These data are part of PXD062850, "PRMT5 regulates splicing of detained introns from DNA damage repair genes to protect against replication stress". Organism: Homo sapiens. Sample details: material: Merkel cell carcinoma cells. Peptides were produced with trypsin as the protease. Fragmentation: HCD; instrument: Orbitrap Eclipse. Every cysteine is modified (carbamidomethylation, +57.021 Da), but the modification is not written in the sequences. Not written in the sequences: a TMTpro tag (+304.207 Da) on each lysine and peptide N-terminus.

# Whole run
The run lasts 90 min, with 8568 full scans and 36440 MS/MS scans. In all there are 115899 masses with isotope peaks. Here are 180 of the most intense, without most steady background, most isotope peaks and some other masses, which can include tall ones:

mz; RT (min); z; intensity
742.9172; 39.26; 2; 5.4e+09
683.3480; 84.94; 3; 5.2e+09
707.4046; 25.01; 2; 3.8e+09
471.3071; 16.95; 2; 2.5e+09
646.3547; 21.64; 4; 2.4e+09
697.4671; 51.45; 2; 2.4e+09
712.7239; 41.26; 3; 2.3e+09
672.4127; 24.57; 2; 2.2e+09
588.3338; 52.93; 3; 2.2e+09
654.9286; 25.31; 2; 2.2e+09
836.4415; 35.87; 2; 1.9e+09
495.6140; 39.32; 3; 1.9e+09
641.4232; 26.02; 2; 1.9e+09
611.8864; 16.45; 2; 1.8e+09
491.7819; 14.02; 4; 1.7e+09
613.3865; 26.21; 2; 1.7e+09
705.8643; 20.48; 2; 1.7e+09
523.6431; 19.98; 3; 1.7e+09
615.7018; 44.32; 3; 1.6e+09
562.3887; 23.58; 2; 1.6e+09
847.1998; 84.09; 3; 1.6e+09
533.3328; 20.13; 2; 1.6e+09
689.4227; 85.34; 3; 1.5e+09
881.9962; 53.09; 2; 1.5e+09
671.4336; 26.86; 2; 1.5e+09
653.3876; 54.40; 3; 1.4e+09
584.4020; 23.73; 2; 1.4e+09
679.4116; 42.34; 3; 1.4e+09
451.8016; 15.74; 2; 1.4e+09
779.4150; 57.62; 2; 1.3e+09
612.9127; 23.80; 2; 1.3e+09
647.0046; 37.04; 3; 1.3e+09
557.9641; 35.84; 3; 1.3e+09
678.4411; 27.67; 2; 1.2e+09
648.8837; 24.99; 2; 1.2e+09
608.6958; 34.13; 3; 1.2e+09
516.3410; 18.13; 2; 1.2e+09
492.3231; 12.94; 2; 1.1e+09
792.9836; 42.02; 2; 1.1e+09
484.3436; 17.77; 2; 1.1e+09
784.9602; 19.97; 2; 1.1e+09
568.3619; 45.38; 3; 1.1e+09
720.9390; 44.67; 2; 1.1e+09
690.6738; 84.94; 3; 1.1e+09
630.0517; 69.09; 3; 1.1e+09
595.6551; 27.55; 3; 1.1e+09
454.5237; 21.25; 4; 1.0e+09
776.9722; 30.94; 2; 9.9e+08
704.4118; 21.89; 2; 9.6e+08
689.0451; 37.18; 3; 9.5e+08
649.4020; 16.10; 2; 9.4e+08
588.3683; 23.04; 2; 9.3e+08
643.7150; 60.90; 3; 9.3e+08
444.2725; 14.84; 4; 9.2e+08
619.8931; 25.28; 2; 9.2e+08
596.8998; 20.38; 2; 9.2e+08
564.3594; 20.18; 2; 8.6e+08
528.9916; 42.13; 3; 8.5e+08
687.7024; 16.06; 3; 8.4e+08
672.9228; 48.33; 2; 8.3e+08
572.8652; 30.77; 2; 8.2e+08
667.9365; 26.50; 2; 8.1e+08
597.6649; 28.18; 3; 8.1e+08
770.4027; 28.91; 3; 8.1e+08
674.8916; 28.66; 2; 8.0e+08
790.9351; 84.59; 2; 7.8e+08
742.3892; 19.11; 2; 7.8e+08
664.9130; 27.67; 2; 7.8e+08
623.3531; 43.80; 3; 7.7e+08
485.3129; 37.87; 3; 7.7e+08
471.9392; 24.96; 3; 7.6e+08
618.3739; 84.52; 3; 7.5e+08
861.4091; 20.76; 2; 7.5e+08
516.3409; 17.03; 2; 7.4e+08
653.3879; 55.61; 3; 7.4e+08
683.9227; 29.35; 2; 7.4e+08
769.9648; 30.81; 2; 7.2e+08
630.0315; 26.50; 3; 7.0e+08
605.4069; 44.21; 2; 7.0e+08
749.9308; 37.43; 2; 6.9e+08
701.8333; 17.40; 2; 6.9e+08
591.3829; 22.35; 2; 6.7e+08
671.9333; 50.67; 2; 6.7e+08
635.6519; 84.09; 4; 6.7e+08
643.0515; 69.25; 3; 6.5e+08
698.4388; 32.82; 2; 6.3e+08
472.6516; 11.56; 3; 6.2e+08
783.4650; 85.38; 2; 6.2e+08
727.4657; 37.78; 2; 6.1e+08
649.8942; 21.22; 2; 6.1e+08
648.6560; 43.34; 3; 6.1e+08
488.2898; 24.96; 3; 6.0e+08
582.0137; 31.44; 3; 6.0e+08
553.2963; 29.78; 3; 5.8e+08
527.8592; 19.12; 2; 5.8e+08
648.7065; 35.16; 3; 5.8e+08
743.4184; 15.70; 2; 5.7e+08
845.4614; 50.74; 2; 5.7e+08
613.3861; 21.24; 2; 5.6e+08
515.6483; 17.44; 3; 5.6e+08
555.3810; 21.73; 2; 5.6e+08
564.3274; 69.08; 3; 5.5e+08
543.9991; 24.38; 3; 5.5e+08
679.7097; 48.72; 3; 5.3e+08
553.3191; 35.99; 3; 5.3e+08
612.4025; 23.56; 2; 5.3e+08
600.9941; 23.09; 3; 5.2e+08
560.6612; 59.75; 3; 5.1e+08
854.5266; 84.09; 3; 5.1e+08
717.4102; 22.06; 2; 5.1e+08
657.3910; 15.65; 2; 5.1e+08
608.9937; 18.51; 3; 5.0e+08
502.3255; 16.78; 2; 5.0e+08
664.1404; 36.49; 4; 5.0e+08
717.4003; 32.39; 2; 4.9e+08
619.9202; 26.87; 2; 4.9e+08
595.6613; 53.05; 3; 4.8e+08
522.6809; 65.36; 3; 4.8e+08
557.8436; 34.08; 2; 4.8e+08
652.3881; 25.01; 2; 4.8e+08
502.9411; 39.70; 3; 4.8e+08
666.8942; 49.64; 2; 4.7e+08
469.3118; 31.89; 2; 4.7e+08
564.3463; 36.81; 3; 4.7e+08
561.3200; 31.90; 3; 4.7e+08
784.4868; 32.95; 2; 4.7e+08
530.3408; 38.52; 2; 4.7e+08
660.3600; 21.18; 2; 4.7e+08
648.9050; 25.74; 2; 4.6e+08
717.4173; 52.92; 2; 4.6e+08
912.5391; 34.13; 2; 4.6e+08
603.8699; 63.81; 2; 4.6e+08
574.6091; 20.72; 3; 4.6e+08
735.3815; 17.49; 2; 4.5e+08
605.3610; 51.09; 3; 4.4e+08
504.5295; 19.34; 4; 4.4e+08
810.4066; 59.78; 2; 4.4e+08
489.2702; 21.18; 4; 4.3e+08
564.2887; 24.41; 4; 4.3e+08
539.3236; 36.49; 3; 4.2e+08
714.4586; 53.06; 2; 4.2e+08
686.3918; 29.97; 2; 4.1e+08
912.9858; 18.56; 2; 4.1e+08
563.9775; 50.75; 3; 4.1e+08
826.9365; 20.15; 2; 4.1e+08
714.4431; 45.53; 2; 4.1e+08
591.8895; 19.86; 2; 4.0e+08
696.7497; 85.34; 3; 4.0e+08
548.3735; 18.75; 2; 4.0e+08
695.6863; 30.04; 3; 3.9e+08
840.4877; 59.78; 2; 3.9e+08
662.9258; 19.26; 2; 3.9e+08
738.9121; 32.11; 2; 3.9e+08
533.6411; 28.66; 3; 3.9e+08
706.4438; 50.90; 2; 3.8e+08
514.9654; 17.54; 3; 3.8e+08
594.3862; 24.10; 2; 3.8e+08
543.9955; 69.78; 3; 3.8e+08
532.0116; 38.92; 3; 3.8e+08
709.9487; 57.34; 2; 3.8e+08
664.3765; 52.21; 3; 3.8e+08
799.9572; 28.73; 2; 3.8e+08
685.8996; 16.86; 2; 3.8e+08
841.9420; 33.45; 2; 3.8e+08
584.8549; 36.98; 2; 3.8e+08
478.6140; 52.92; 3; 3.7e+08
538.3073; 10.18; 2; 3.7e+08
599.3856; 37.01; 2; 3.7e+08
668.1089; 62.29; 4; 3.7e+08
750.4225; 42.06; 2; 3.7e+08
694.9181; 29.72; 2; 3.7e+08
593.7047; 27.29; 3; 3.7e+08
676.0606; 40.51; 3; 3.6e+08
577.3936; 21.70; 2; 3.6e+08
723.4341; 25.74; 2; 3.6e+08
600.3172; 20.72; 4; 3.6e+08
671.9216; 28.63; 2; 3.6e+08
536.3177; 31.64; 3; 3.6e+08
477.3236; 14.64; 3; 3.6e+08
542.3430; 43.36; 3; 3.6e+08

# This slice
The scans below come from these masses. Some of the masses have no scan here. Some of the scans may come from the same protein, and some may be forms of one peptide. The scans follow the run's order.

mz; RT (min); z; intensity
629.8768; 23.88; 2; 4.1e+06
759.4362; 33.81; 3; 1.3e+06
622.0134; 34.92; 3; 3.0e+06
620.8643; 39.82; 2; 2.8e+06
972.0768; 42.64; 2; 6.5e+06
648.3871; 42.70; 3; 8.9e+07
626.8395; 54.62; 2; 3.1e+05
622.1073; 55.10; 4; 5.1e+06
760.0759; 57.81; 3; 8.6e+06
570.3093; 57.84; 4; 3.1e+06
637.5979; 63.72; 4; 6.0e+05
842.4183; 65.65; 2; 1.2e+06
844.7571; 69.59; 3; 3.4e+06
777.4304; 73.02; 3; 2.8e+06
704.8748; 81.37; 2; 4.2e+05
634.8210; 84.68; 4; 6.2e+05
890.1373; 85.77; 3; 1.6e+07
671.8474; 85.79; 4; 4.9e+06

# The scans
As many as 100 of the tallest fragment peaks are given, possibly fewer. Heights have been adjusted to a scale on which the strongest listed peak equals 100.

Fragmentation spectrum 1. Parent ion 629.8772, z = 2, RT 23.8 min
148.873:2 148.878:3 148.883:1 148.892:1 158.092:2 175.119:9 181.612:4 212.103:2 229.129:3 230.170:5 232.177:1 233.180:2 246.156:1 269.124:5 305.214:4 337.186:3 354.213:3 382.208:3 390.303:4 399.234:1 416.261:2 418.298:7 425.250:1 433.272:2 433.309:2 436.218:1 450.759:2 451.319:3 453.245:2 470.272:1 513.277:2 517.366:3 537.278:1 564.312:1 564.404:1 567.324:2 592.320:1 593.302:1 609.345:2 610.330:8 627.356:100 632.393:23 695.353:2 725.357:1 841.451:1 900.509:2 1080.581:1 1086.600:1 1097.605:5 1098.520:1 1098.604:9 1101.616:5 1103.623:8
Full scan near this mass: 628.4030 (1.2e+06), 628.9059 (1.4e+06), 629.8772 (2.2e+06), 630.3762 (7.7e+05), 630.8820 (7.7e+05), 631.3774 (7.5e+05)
Possible identities:
  IVDPNGLAR (99%)
Fragment ions: 175.119 -> y(1) | 246.156 -> y(2) | 416.261 -> y(4) | 627.356 -> y(6) | 841.451 -> y(8) | 418.298 -> b(1) | 517.366 -> b(2) | 632.393 -> b(3) | 900.509 -> b(6) | 158.092 -> y(1)-NH3 | 229.129 -> y(2)-NH3 | 399.234 -> y(4)-NH3 | 513.277 -> y(5)-NH3 | 610.330 -> y(6)-NH3 | 725.357 -> y(7)-NH3 | 390.303 -> a(1) | 212.103 -> int(PN) | 269.124 -> int(PNG) | 382.208 -> int(PNGL) | 453.245 -> int(PNGLA) | 305.214 -> cleaved tag

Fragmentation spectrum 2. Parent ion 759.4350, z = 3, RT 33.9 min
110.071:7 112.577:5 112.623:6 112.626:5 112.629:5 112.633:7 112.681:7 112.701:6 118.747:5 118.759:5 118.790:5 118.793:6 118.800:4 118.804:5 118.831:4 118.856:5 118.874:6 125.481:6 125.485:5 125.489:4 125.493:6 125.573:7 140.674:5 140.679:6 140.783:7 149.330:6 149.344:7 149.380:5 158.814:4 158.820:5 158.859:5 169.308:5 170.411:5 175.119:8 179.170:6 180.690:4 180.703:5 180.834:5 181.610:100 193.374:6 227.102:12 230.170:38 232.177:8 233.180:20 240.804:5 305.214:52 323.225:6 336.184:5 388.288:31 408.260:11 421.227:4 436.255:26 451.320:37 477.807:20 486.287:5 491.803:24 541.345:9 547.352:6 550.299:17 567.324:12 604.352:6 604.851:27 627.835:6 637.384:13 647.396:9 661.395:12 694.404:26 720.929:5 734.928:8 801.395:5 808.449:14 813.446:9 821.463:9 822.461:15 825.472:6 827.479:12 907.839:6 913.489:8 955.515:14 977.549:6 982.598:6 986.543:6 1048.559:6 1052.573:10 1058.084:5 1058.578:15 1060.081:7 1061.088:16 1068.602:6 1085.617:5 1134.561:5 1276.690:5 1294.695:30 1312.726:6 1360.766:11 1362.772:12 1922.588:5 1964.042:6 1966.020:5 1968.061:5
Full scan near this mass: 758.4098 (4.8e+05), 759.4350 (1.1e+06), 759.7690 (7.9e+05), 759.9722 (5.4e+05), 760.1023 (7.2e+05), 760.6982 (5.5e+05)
Possible identities:
  MNKPELFNGGEK (99%)
Fragment ions: 451.320 -> y(1) | 637.384 -> y(3) | 694.404 -> y(4) | 808.449 -> y(5) | 955.515 -> y(6) | 1068.602 -> y(7) | 1294.695 -> y(9) | 436.255 -> b(1) | 550.299 -> b(2) | 982.598 -> b(3) | 491.803 -> b(3) 2+ | 604.851 -> b(5) 2+ | 661.395 -> b(6) 2+ | 734.928 -> b(7) 2+ | 913.489 -> b(11) 2+ | 1276.690 -> y(9)-H2O | 408.260 -> a(1) | 305.214 -> cleaved tag

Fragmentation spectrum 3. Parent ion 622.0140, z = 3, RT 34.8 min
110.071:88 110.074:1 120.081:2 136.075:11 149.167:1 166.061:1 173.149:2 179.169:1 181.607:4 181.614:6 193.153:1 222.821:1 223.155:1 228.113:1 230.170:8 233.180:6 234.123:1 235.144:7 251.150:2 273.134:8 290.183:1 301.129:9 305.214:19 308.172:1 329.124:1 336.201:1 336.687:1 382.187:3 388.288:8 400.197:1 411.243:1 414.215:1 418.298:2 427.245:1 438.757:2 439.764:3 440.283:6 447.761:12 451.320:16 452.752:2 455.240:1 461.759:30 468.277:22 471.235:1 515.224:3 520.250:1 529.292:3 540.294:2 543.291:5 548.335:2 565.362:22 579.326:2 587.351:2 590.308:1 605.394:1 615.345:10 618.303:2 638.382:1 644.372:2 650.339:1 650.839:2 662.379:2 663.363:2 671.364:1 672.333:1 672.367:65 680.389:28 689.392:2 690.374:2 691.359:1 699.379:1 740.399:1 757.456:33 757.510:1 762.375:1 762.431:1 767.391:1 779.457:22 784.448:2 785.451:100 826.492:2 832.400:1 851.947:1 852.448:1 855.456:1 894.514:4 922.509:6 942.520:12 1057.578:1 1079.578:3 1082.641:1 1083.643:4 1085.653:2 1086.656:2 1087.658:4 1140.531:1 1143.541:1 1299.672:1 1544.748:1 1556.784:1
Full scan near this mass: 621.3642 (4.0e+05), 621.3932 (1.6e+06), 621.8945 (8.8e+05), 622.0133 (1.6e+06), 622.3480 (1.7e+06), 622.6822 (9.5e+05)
Possible identities:
  YFGLHYVDNK (99%)
Fragment ions: 451.320 -> y(1) | 565.362 -> y(2) | 680.389 -> y(3) | 779.457 -> y(4) | 942.520 -> y(5) | 1079.578 -> y(6) | 540.294 -> y(6) 2+ | 468.277 -> b(1) | 615.345 -> b(2) | 672.367 -> b(3) | 785.451 -> b(4) | 922.509 -> b(5) | 461.759 -> b(5) 2+ | 543.291 -> b(6) 2+ | 1299.672 -> b(8) | 650.339 -> b(8) 2+ | 548.335 -> y(2)-NH3 | 662.379 -> y(3)-H2O | 663.363 -> y(3)-NH3 | 762.431 -> y(4)-NH3 | 690.374 -> y(9)-NH3 2+ | 452.752 -> b(5)-H2O 2+ | 440.283 -> a(1) | 587.351 -> a(2) | 644.372 -> a(3) | 757.456 -> a(4) | 894.514 -> a(5) | 223.155 -> int(LH-CO) | 251.150 -> int(LH) | 273.134 -> int(HY-CO) | 301.129 -> int(HY) | 308.172 -> int(GLH) | 400.197 -> int(HYV) | 414.215 -> int(LHY) | 455.240 -> int(FGLH) | 471.235 -> int(GLHY) | 515.224 -> int(HYVD) | 110.071 -> imm H | 120.081 -> imm F | 136.075 -> imm Y | 305.214 -> cleaved tag | 650.839 -> b(8) 2+ isotope

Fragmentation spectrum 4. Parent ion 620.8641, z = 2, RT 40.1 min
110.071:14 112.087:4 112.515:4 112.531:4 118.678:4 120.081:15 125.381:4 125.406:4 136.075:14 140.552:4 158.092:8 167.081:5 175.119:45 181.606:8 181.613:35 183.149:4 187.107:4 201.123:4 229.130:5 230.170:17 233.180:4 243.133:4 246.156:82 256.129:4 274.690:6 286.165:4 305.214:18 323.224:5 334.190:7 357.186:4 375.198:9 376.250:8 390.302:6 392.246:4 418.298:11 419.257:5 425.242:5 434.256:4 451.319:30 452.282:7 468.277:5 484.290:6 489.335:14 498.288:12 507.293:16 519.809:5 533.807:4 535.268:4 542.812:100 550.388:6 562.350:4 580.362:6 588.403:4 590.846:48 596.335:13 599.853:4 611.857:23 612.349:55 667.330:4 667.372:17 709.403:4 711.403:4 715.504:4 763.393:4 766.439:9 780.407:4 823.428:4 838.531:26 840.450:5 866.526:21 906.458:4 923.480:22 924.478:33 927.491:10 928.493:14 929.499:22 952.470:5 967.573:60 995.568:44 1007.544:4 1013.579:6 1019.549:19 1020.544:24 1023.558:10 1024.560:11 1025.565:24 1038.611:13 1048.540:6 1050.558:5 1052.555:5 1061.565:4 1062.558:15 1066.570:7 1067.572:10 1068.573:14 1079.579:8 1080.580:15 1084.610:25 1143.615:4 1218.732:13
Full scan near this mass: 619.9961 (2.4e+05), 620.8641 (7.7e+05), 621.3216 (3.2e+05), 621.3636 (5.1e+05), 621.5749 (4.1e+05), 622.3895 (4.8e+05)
Possible identities:
  IALLEEAR with a sodium ion in place of a proton (+21.982 Da); the site is not settled (85%)
Fragment ions: 175.119 -> y(1) | 246.156 -> y(2) | 375.198 -> y(3) | 823.428 -> y(7) | 418.298 -> b(1) | 489.335 -> b(2) | 715.504 -> b(4) | 866.526 -> b(5) | 995.568 -> b(6) | 158.092 -> y(1)-NH3 | 229.130 -> y(2)-NH3 | 357.186 -> y(3)-H2O | 390.302 -> a(1) | 838.531 -> a(5) | 967.573 -> a(6) | 611.857 -> p-H2O 2+ | 612.349 -> p-NH3 2+ | 112.087 -> imm R-NH3 | 305.214 -> cleaved tag

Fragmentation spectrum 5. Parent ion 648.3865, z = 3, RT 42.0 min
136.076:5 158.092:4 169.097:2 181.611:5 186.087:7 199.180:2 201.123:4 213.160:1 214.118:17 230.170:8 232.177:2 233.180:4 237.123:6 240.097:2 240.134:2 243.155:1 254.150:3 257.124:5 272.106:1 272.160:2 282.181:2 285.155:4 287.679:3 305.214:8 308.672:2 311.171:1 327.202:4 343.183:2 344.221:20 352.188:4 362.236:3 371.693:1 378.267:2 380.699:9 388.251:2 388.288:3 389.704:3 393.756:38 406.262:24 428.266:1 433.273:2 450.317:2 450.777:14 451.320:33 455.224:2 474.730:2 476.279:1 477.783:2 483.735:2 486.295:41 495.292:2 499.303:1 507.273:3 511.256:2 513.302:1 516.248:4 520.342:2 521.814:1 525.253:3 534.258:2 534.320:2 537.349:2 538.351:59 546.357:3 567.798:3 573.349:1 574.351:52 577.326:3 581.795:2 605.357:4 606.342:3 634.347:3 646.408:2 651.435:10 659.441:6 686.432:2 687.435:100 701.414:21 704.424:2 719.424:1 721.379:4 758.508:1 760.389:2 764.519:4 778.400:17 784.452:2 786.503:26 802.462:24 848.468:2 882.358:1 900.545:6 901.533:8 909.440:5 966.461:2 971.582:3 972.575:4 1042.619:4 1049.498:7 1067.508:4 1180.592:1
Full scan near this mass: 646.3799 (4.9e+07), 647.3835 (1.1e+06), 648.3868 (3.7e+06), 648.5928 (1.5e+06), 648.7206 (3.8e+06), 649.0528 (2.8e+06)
Possible identities:
  TPALVNAAVTYSK (99%)
Fragment ions: 451.320 -> y(1) | 538.351 -> y(2) | 701.414 -> y(3) | 802.462 -> y(4) | 901.533 -> y(5) | 972.575 -> y(6) | 406.262 -> b(1) | 574.351 -> b(3) | 687.435 -> b(4) | 786.503 -> b(5) | 900.545 -> b(6) | 971.582 -> b(7) | 1042.619 -> b(8) | 520.342 -> y(2)-H2O | 784.452 -> y(4)-H2O | 477.783 -> y(6)-H2O 2+ | 513.302 -> y(7)-H2O 2+ | 378.267 -> a(1) | 546.357 -> a(3) | 659.441 -> a(4) | 758.508 -> a(5) | 158.092 -> int(NA-CO) | 169.097 -> int(PA) | 186.087 -> int(NA) | 201.123 -> int(VT) | 213.160 -> int(LV) | 214.118 -> int(VN) | 254.150 -> int(AVT-H2O) | 257.124 -> int(NAA) | 272.160 -> int(AVT) | 282.181 -> int(PAL) | 285.155 -> int(VNA) | 327.202 -> int(LVN) | 495.292 -> int(PALVN) | 136.076 -> imm Y | 305.214 -> cleaved tag

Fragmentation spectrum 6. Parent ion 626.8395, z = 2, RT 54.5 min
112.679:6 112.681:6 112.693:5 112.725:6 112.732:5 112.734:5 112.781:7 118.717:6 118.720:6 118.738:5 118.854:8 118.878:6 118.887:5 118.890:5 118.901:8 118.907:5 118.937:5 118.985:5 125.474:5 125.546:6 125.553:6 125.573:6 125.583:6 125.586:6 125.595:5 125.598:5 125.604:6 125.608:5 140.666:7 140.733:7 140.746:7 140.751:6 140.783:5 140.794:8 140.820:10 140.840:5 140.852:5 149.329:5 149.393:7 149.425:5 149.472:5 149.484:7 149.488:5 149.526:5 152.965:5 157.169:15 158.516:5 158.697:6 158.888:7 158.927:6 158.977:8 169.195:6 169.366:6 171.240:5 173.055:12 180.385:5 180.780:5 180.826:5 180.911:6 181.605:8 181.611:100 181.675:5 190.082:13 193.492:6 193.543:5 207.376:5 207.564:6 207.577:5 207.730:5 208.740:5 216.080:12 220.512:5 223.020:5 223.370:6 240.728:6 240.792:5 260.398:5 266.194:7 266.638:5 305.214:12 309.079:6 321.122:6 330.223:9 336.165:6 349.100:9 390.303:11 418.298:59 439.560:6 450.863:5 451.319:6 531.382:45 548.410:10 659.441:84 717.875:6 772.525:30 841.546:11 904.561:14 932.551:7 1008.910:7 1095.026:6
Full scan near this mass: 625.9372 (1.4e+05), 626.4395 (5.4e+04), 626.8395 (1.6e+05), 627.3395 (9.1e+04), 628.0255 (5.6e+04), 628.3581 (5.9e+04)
Possible identities:
  ILQLCMGN (98%)
Fragment ions: 190.082 -> y(2) | 321.122 -> y(3) | 418.298 -> b(1) | 531.382 -> b(2) | 659.441 -> b(3) | 772.525 -> b(4) | 932.551 -> b(5) | 173.055 -> y(2)-NH3 | 390.303 -> a(1) | 904.561 -> a(5) | 349.100 -> int(CMG) | 305.214 -> cleaved tag

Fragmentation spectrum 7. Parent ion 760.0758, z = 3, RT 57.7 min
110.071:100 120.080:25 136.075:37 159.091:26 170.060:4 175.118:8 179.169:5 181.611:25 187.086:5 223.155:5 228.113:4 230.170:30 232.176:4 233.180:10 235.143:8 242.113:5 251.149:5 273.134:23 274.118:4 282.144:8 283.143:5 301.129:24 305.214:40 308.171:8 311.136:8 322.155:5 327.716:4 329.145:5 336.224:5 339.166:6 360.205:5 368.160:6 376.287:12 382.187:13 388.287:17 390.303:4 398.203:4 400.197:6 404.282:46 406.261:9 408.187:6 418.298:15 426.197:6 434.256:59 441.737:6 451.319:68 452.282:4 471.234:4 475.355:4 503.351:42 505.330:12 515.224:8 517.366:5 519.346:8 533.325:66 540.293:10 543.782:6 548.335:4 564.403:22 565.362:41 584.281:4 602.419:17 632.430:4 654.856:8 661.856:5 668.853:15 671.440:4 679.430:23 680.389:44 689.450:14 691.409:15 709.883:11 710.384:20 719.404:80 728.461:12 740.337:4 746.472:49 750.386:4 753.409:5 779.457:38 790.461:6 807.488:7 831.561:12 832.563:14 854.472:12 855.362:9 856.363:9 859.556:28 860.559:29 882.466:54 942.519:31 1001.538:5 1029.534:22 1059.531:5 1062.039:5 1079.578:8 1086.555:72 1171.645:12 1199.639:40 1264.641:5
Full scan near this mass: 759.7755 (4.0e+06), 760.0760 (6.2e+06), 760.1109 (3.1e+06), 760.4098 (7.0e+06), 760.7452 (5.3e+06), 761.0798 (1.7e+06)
Against scan 3, the neutral mass is about 414.19 Da heavier. Recurring here: that scan's y(1), y(2), y(3), y(4), y(5), y(6) and y(6) 2+. Shifted by that mass, divided by the ion's charge: scan 3's b(1) to 882.466 (b(4) here), b(2) to 1029.534 (b(5) here), b(3) to 1086.555 (b(6) here), b(4) to 1199.639 (b(7) here), b(5) 2+ to 668.853 (b(8) 2+ here).
Possible identities:
  EVWYFGLHYVDNK (99%)
Fragment ions: 451.319 -> y(1) | 565.362 -> y(2) | 680.389 -> y(3) | 779.457 -> y(4) | 942.519 -> y(5) | 1079.578 -> y(6) | 540.293 -> y(6) 2+ | 434.256 -> b(1) | 533.325 -> b(2) | 719.404 -> b(3) | 882.466 -> b(4) | 1029.534 -> b(5) | 1086.555 -> b(6) | 1199.639 -> b(7) | 668.853 -> b(8) 2+ | 750.386 -> b(9) 2+ | 548.335 -> y(2)-NH3 | 406.261 -> a(1) | 505.330 -> a(2) | 691.409 -> a(3) | 854.472 -> a(4) | 1001.538 -> a(5) | 1171.645 -> a(7) | 223.155 -> int(LH-CO) | 251.149 -> int(LH) | 273.134 -> int(HY-CO) | 283.143 -> int(YF-CO) | 301.129 -> int(HY) | 308.171 -> int(GLH) | 311.136 -> int(YF) | 329.145 -> int(VDN) | 368.160 -> int(YFG) | 400.197 -> int(HYV) | 471.234 -> int(GLHY) | 515.224 -> int(HYVD) | 110.071 -> imm H | 120.080 -> imm F | 136.075 -> imm Y | 159.091 -> imm W | 305.214 -> cleaved tag

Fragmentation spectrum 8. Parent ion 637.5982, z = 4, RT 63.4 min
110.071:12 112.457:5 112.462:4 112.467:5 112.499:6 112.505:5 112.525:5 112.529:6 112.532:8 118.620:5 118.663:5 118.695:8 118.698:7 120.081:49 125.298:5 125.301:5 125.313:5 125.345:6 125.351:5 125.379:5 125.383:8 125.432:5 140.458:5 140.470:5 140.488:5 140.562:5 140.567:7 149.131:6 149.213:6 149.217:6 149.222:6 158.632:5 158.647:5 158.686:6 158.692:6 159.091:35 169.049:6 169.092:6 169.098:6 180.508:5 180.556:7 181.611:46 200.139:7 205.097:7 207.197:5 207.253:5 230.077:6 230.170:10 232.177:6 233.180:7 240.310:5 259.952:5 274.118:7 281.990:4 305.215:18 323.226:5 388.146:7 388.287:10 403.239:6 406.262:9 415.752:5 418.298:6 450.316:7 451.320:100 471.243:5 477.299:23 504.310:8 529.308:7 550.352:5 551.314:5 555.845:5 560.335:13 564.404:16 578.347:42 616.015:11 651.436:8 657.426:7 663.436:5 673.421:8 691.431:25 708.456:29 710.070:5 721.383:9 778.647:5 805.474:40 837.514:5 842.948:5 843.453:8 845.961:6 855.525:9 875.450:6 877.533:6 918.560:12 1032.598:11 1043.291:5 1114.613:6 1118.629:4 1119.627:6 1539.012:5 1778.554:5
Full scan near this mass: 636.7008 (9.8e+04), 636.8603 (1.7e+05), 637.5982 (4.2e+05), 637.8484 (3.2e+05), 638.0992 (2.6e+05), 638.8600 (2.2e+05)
Possible identities:
  TATINLNSANDSWFGSLK (99%)
Fragment ions: 451.320 -> y(1) | 564.404 -> y(2) | 651.436 -> y(3) | 708.456 -> y(4) | 855.525 -> y(5) | 406.262 -> b(1) | 477.299 -> b(2) | 578.347 -> b(3) | 691.431 -> b(4) | 805.474 -> b(5) | 918.560 -> b(6) | 1032.598 -> b(7) | 1119.627 -> b(8) | 837.514 -> y(5)-H2O | 560.335 -> b(3)-H2O | 673.421 -> b(4)-H2O | 550.352 -> a(3) | 663.436 -> a(4) | 205.097 -> int(FG) | 230.077 -> int(ND) | 274.118 -> int(SW) | 388.146 -> int(SAND) | 120.081 -> imm F | 159.091 -> imm W | 305.215 -> cleaved tag

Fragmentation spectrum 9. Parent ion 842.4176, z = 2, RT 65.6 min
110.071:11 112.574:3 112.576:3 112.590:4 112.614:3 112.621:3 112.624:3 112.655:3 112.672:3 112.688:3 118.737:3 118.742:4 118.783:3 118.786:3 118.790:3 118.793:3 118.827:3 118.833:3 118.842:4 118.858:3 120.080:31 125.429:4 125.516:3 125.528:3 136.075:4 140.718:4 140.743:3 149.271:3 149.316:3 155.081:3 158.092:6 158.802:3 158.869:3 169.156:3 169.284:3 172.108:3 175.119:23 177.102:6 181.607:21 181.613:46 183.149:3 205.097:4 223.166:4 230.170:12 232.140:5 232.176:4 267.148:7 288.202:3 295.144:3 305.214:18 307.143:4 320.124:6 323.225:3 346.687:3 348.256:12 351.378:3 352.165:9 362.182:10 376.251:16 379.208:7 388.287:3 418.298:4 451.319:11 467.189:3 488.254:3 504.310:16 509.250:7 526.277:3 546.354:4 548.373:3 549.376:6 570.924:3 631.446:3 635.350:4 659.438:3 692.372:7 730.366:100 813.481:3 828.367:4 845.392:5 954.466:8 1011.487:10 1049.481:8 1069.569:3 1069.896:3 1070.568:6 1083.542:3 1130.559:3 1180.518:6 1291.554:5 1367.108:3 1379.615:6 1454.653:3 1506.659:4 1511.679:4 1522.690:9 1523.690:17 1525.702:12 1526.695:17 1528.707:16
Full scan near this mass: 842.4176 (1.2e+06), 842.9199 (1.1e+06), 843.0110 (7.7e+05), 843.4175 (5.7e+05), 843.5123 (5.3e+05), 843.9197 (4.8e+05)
Possible identities:
  AQMGFDGFFFGR (99%)
Fragment ions: 175.119 -> y(1) | 232.140 -> y(2) | 379.208 -> y(3) | 526.277 -> y(4) | 730.366 -> y(6) | 845.392 -> y(7) | 1049.481 -> y(9) | 1180.518 -> y(10) | 376.251 -> b(1) | 504.310 -> b(2) | 635.350 -> b(3) | 692.372 -> b(4) | 954.466 -> b(6) | 1011.487 -> b(7) | 158.092 -> y(1)-NH3 | 362.182 -> y(3)-NH3 | 509.250 -> y(4)-NH3 | 828.367 -> y(7)-NH3 | 1291.554 -> y(11)-NH3 | 348.256 -> a(1) | 177.102 -> int(GF-CO) | 205.097 -> int(GF) | 267.148 -> int(FF-CO) | 295.144 -> int(FF) | 320.124 -> int(GFD) | 352.165 -> int(GFF) | 467.189 -> int(FDGF) | 120.080 -> imm F | 305.214 -> cleaved tag

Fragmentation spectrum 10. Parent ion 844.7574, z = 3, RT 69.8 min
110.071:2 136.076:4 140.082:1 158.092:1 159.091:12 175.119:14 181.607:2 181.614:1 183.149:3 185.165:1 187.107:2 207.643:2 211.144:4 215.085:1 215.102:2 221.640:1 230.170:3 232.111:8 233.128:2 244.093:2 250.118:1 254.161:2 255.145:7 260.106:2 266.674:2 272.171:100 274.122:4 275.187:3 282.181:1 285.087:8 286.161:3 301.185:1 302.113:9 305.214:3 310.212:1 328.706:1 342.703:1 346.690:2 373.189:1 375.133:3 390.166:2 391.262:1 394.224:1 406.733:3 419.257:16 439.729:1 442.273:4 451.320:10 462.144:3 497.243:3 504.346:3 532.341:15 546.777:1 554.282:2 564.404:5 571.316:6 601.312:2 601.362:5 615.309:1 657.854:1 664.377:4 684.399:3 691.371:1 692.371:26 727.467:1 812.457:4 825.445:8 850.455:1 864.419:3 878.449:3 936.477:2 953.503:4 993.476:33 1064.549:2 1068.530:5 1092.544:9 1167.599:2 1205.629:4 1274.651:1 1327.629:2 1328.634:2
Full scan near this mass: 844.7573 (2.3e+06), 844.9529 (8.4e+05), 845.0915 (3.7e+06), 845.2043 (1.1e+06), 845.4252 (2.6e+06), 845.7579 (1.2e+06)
Possible identities:
  NLCWDVLCVDQPLVEDPR (99%)
Fragment ions: 175.119 -> y(1) | 272.171 -> y(2) | 615.309 -> y(5) | 825.445 -> y(7) | 953.503 -> y(8) | 1068.530 -> y(9) | 1167.599 -> y(10) | 1327.629 -> y(11) | 419.257 -> b(1) | 532.341 -> b(2) | 692.371 -> b(3) | 878.449 -> b(4) | 993.476 -> b(5) | 1092.544 -> b(6) | 1205.629 -> b(7) | 158.092 -> y(1)-NH3 | 254.161 -> y(2)-H2O | 255.145 -> y(2)-NH3 | 936.477 -> y(8)-NH3 | 391.262 -> a(1) | 504.346 -> a(2) | 664.377 -> a(3) | 850.455 -> a(4) | 1064.549 -> a(6) | 183.149 -> int(PL-CO) | 187.107 -> int(DV-CO) | 211.144 -> int(PL) | 215.102 -> int(DV) | 232.111 -> int(CV-CO) | 244.093 -> int(DQ) | 260.106 -> int(CV) | 274.122 -> int(LC) | 302.113 -> int(WD) | 310.212 -> int(PLV) | 373.189 -> int(VLC) | 375.133 -> int(CVD) | 462.144 -> int(CWD) | 554.282 -> int(PLVED) | 159.091 -> imm W | 305.214 -> cleaved tag | 1328.634 -> y(11) isotope

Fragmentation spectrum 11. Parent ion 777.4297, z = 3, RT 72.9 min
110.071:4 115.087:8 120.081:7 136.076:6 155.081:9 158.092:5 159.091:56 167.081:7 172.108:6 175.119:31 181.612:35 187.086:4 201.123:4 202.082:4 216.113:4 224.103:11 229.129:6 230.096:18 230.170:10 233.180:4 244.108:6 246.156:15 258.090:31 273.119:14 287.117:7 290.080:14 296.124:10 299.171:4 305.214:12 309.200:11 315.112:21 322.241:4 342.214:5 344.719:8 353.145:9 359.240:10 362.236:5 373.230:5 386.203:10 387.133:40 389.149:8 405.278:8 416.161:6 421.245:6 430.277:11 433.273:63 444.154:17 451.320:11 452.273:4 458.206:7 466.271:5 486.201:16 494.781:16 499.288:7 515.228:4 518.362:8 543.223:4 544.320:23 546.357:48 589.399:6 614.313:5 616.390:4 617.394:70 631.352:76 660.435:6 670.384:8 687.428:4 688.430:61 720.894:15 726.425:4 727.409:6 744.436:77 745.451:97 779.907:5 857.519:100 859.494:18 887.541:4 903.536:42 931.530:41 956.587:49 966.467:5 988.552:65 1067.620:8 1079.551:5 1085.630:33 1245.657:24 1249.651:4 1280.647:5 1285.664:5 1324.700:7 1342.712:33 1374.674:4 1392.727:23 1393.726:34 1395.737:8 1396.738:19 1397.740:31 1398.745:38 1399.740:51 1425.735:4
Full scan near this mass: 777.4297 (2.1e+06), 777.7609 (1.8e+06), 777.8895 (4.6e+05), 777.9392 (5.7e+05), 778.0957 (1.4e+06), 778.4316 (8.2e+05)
Possible identities:
  QLAAGWGPCEVLLSNALAR (90%)
Fragment ions: 175.119 -> y(1) | 246.156 -> y(2) | 359.240 -> y(3) | 430.277 -> y(4) | 544.320 -> y(5) | 631.352 -> y(6) | 744.436 -> y(7) | 857.519 -> y(8) | 956.587 -> y(9) | 1085.630 -> y(10) | 1342.712 -> y(12) | 1399.740 -> y(13) | 433.273 -> b(1) | 546.357 -> b(2) | 617.394 -> b(3) | 688.430 -> b(4) | 745.451 -> b(5) | 931.530 -> b(6) | 988.552 -> b(7) | 1374.674 -> b(10) | 158.092 -> y(1)-NH3 | 229.129 -> y(2)-NH3 | 342.214 -> y(3)-NH3 | 726.425 -> y(7)-H2O | 727.409 -> y(7)-NH3 | 1067.620 -> y(10)-H2O | 1324.700 -> y(12)-H2O | 405.278 -> a(1) | 518.362 -> a(2) | 589.399 -> a(3) | 660.435 -> a(4) | 903.536 -> a(6) | 155.081 -> int(GP) | 201.123 -> int(LS) | 202.082 -> int(SN) | 216.113 -> int(GW-CO) | 230.096 -> int(PC-CO) | 244.108 -> int(GW) | 258.090 -> int(PC) | 273.119 -> int(SNA) | 290.080 -> int(CE) | 299.171 -> int(NAL) | 315.112 -> int(GPC) | 386.203 -> int(LSNA) | 387.133 -> int(PCE) | 389.149 -> int(CEV) | 444.154 -> int(GPCE) | 486.201 -> int(PCEV) | 159.091 -> imm W | 305.214 -> cleaved tag

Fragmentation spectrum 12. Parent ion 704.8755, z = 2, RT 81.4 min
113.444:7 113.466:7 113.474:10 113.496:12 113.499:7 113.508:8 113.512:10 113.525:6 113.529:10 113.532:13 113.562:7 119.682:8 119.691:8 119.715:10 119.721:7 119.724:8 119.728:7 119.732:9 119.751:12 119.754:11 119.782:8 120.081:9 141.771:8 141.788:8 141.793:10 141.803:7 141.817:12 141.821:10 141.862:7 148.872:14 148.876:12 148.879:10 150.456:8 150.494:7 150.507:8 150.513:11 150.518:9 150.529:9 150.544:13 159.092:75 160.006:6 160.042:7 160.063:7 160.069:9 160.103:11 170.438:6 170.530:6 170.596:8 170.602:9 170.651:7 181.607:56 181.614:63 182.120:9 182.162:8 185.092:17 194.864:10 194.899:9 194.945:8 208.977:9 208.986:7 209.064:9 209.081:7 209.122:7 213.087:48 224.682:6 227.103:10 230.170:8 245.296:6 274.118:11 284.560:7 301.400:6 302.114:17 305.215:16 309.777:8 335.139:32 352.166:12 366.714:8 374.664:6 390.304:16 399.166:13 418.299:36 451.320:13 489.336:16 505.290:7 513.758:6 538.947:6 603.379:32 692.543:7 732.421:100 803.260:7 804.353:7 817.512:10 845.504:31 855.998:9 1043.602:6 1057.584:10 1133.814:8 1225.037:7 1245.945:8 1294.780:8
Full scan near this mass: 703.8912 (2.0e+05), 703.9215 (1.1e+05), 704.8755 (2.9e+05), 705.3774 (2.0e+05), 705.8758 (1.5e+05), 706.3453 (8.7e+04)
Possible identities:
  LANELPDWF (98%)
Fragment ions: 352.166 -> y(2) | 418.299 -> b(1) | 489.336 -> b(2) | 603.379 -> b(3) | 732.421 -> b(4) | 845.504 -> b(5) | 1057.584 -> b(7) | 390.304 -> a(1) | 817.512 -> a(5) | 399.166 -> int(PDW) | 120.081 -> imm F | 159.092 -> imm W | 305.215 -> cleaved tag

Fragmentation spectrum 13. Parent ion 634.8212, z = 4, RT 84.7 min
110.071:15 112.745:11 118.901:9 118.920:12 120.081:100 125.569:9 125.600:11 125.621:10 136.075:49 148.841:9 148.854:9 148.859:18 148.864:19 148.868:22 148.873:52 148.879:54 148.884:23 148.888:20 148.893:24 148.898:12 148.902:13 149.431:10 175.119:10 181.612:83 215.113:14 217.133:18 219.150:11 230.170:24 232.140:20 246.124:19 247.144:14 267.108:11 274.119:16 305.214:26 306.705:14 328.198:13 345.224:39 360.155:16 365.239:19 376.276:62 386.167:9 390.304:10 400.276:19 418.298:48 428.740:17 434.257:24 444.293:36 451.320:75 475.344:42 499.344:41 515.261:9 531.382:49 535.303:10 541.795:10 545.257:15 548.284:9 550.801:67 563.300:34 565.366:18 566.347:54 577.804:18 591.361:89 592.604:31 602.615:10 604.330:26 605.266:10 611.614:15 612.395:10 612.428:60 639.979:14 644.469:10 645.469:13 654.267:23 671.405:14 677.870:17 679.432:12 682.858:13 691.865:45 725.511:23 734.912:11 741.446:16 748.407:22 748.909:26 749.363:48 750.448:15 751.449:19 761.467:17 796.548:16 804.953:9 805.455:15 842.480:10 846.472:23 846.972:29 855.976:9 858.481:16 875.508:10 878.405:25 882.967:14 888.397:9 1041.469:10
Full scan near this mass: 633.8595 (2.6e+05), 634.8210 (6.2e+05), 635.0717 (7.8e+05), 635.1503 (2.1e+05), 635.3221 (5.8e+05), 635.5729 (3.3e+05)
Possible identities: unidentified

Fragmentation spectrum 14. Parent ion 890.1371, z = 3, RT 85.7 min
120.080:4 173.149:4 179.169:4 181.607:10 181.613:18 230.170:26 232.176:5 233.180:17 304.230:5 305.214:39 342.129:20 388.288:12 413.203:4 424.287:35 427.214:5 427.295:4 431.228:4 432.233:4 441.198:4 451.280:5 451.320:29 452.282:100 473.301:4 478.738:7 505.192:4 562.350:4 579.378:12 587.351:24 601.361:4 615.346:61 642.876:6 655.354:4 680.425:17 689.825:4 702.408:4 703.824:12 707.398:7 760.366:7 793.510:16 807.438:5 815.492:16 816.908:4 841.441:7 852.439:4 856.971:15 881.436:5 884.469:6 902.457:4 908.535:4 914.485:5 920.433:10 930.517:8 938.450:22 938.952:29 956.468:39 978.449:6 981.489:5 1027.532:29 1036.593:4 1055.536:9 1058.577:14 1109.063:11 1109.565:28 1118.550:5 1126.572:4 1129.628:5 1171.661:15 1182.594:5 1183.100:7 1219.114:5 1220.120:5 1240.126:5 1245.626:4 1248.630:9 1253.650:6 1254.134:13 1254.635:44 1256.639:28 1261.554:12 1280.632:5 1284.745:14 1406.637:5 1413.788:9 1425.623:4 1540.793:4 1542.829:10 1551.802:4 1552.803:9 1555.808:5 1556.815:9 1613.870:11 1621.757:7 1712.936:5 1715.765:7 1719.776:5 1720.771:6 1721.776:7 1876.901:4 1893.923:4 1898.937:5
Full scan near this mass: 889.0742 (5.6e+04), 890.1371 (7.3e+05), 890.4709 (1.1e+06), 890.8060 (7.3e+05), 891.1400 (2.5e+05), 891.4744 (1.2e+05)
Possible identities: unknown

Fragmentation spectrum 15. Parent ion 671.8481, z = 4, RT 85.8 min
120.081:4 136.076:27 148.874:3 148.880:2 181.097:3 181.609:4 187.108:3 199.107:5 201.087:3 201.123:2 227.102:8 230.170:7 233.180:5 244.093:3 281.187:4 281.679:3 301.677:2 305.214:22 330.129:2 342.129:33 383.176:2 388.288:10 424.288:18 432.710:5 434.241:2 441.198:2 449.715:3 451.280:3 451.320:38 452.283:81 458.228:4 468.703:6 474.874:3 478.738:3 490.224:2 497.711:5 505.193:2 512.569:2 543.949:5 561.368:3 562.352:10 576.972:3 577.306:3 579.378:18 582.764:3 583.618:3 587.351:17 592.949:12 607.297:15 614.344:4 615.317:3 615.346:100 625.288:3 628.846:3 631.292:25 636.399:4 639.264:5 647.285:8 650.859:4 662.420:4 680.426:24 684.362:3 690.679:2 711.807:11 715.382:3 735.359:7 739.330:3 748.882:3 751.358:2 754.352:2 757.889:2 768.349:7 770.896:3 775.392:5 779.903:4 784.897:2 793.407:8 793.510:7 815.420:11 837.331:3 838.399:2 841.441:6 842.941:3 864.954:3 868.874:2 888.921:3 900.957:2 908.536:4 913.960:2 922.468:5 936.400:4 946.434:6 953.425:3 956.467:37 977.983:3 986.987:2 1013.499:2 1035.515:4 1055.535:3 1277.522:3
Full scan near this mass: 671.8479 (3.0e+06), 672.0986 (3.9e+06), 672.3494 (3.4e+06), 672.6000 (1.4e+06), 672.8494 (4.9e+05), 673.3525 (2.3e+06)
Possible identities: unknown

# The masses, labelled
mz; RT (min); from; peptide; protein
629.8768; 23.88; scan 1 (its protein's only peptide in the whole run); IVDPNGLAR; ETV6 (rests on one peptide)
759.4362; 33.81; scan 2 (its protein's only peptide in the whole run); MNKPELFNGGEK; POU4F1 (rests on one peptide)
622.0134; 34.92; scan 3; YFGLHYVDNK; EZR
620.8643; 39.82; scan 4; IALLEEAR with a sodium ion in place of a proton (+21.982 Da); the site is not settled; EZR (or a close relative)
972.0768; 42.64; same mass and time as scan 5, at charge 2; TPALVNAAVTYSK; ATP5MG
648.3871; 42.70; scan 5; TPALVNAAVTYSK; ATP5MG
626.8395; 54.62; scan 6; ILQLCMGN; EZR
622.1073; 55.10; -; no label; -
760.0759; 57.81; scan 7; EVWYFGLHYVDNK; EZR
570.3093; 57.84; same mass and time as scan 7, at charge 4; EVWYFGLHYVDNK; EZR
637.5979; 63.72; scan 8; TATINLNSANDSWFGSLK; TJP2
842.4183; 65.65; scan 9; AQMGFDGFFFGR; MAN2B1
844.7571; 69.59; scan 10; NLCWDVLCVDQPLVEDPR; MAN2B1
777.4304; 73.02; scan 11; QLAAGWGPCEVLLSNALAR; MAN2B1
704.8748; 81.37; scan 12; LANELPDWF; TJP2
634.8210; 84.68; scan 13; no label; -
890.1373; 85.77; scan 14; no label; -
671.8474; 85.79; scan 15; no label; -

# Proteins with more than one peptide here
- Scans 3, 4, 6 and 7: 4 peptides of Ezrin (EZR, P15311). These scans cover residues 41-53, 280-287 and 428-435 of its 586 residues. 1 of the peptides could also come from a close relative.
- Scans 8 and 12: 2 peptides of Tight junction protein 2 (TJP2, Q9UDY2). These scans cover residues 747-755 and 855-872 of its 1190 residues.
- Scans 9, 10 and 11: 3 peptides of Lysosomal alpha-mannosidase (MAN2B1, O00754). These scans cover residues 209-220, 266-283 and 464-482 of its 1011 residues.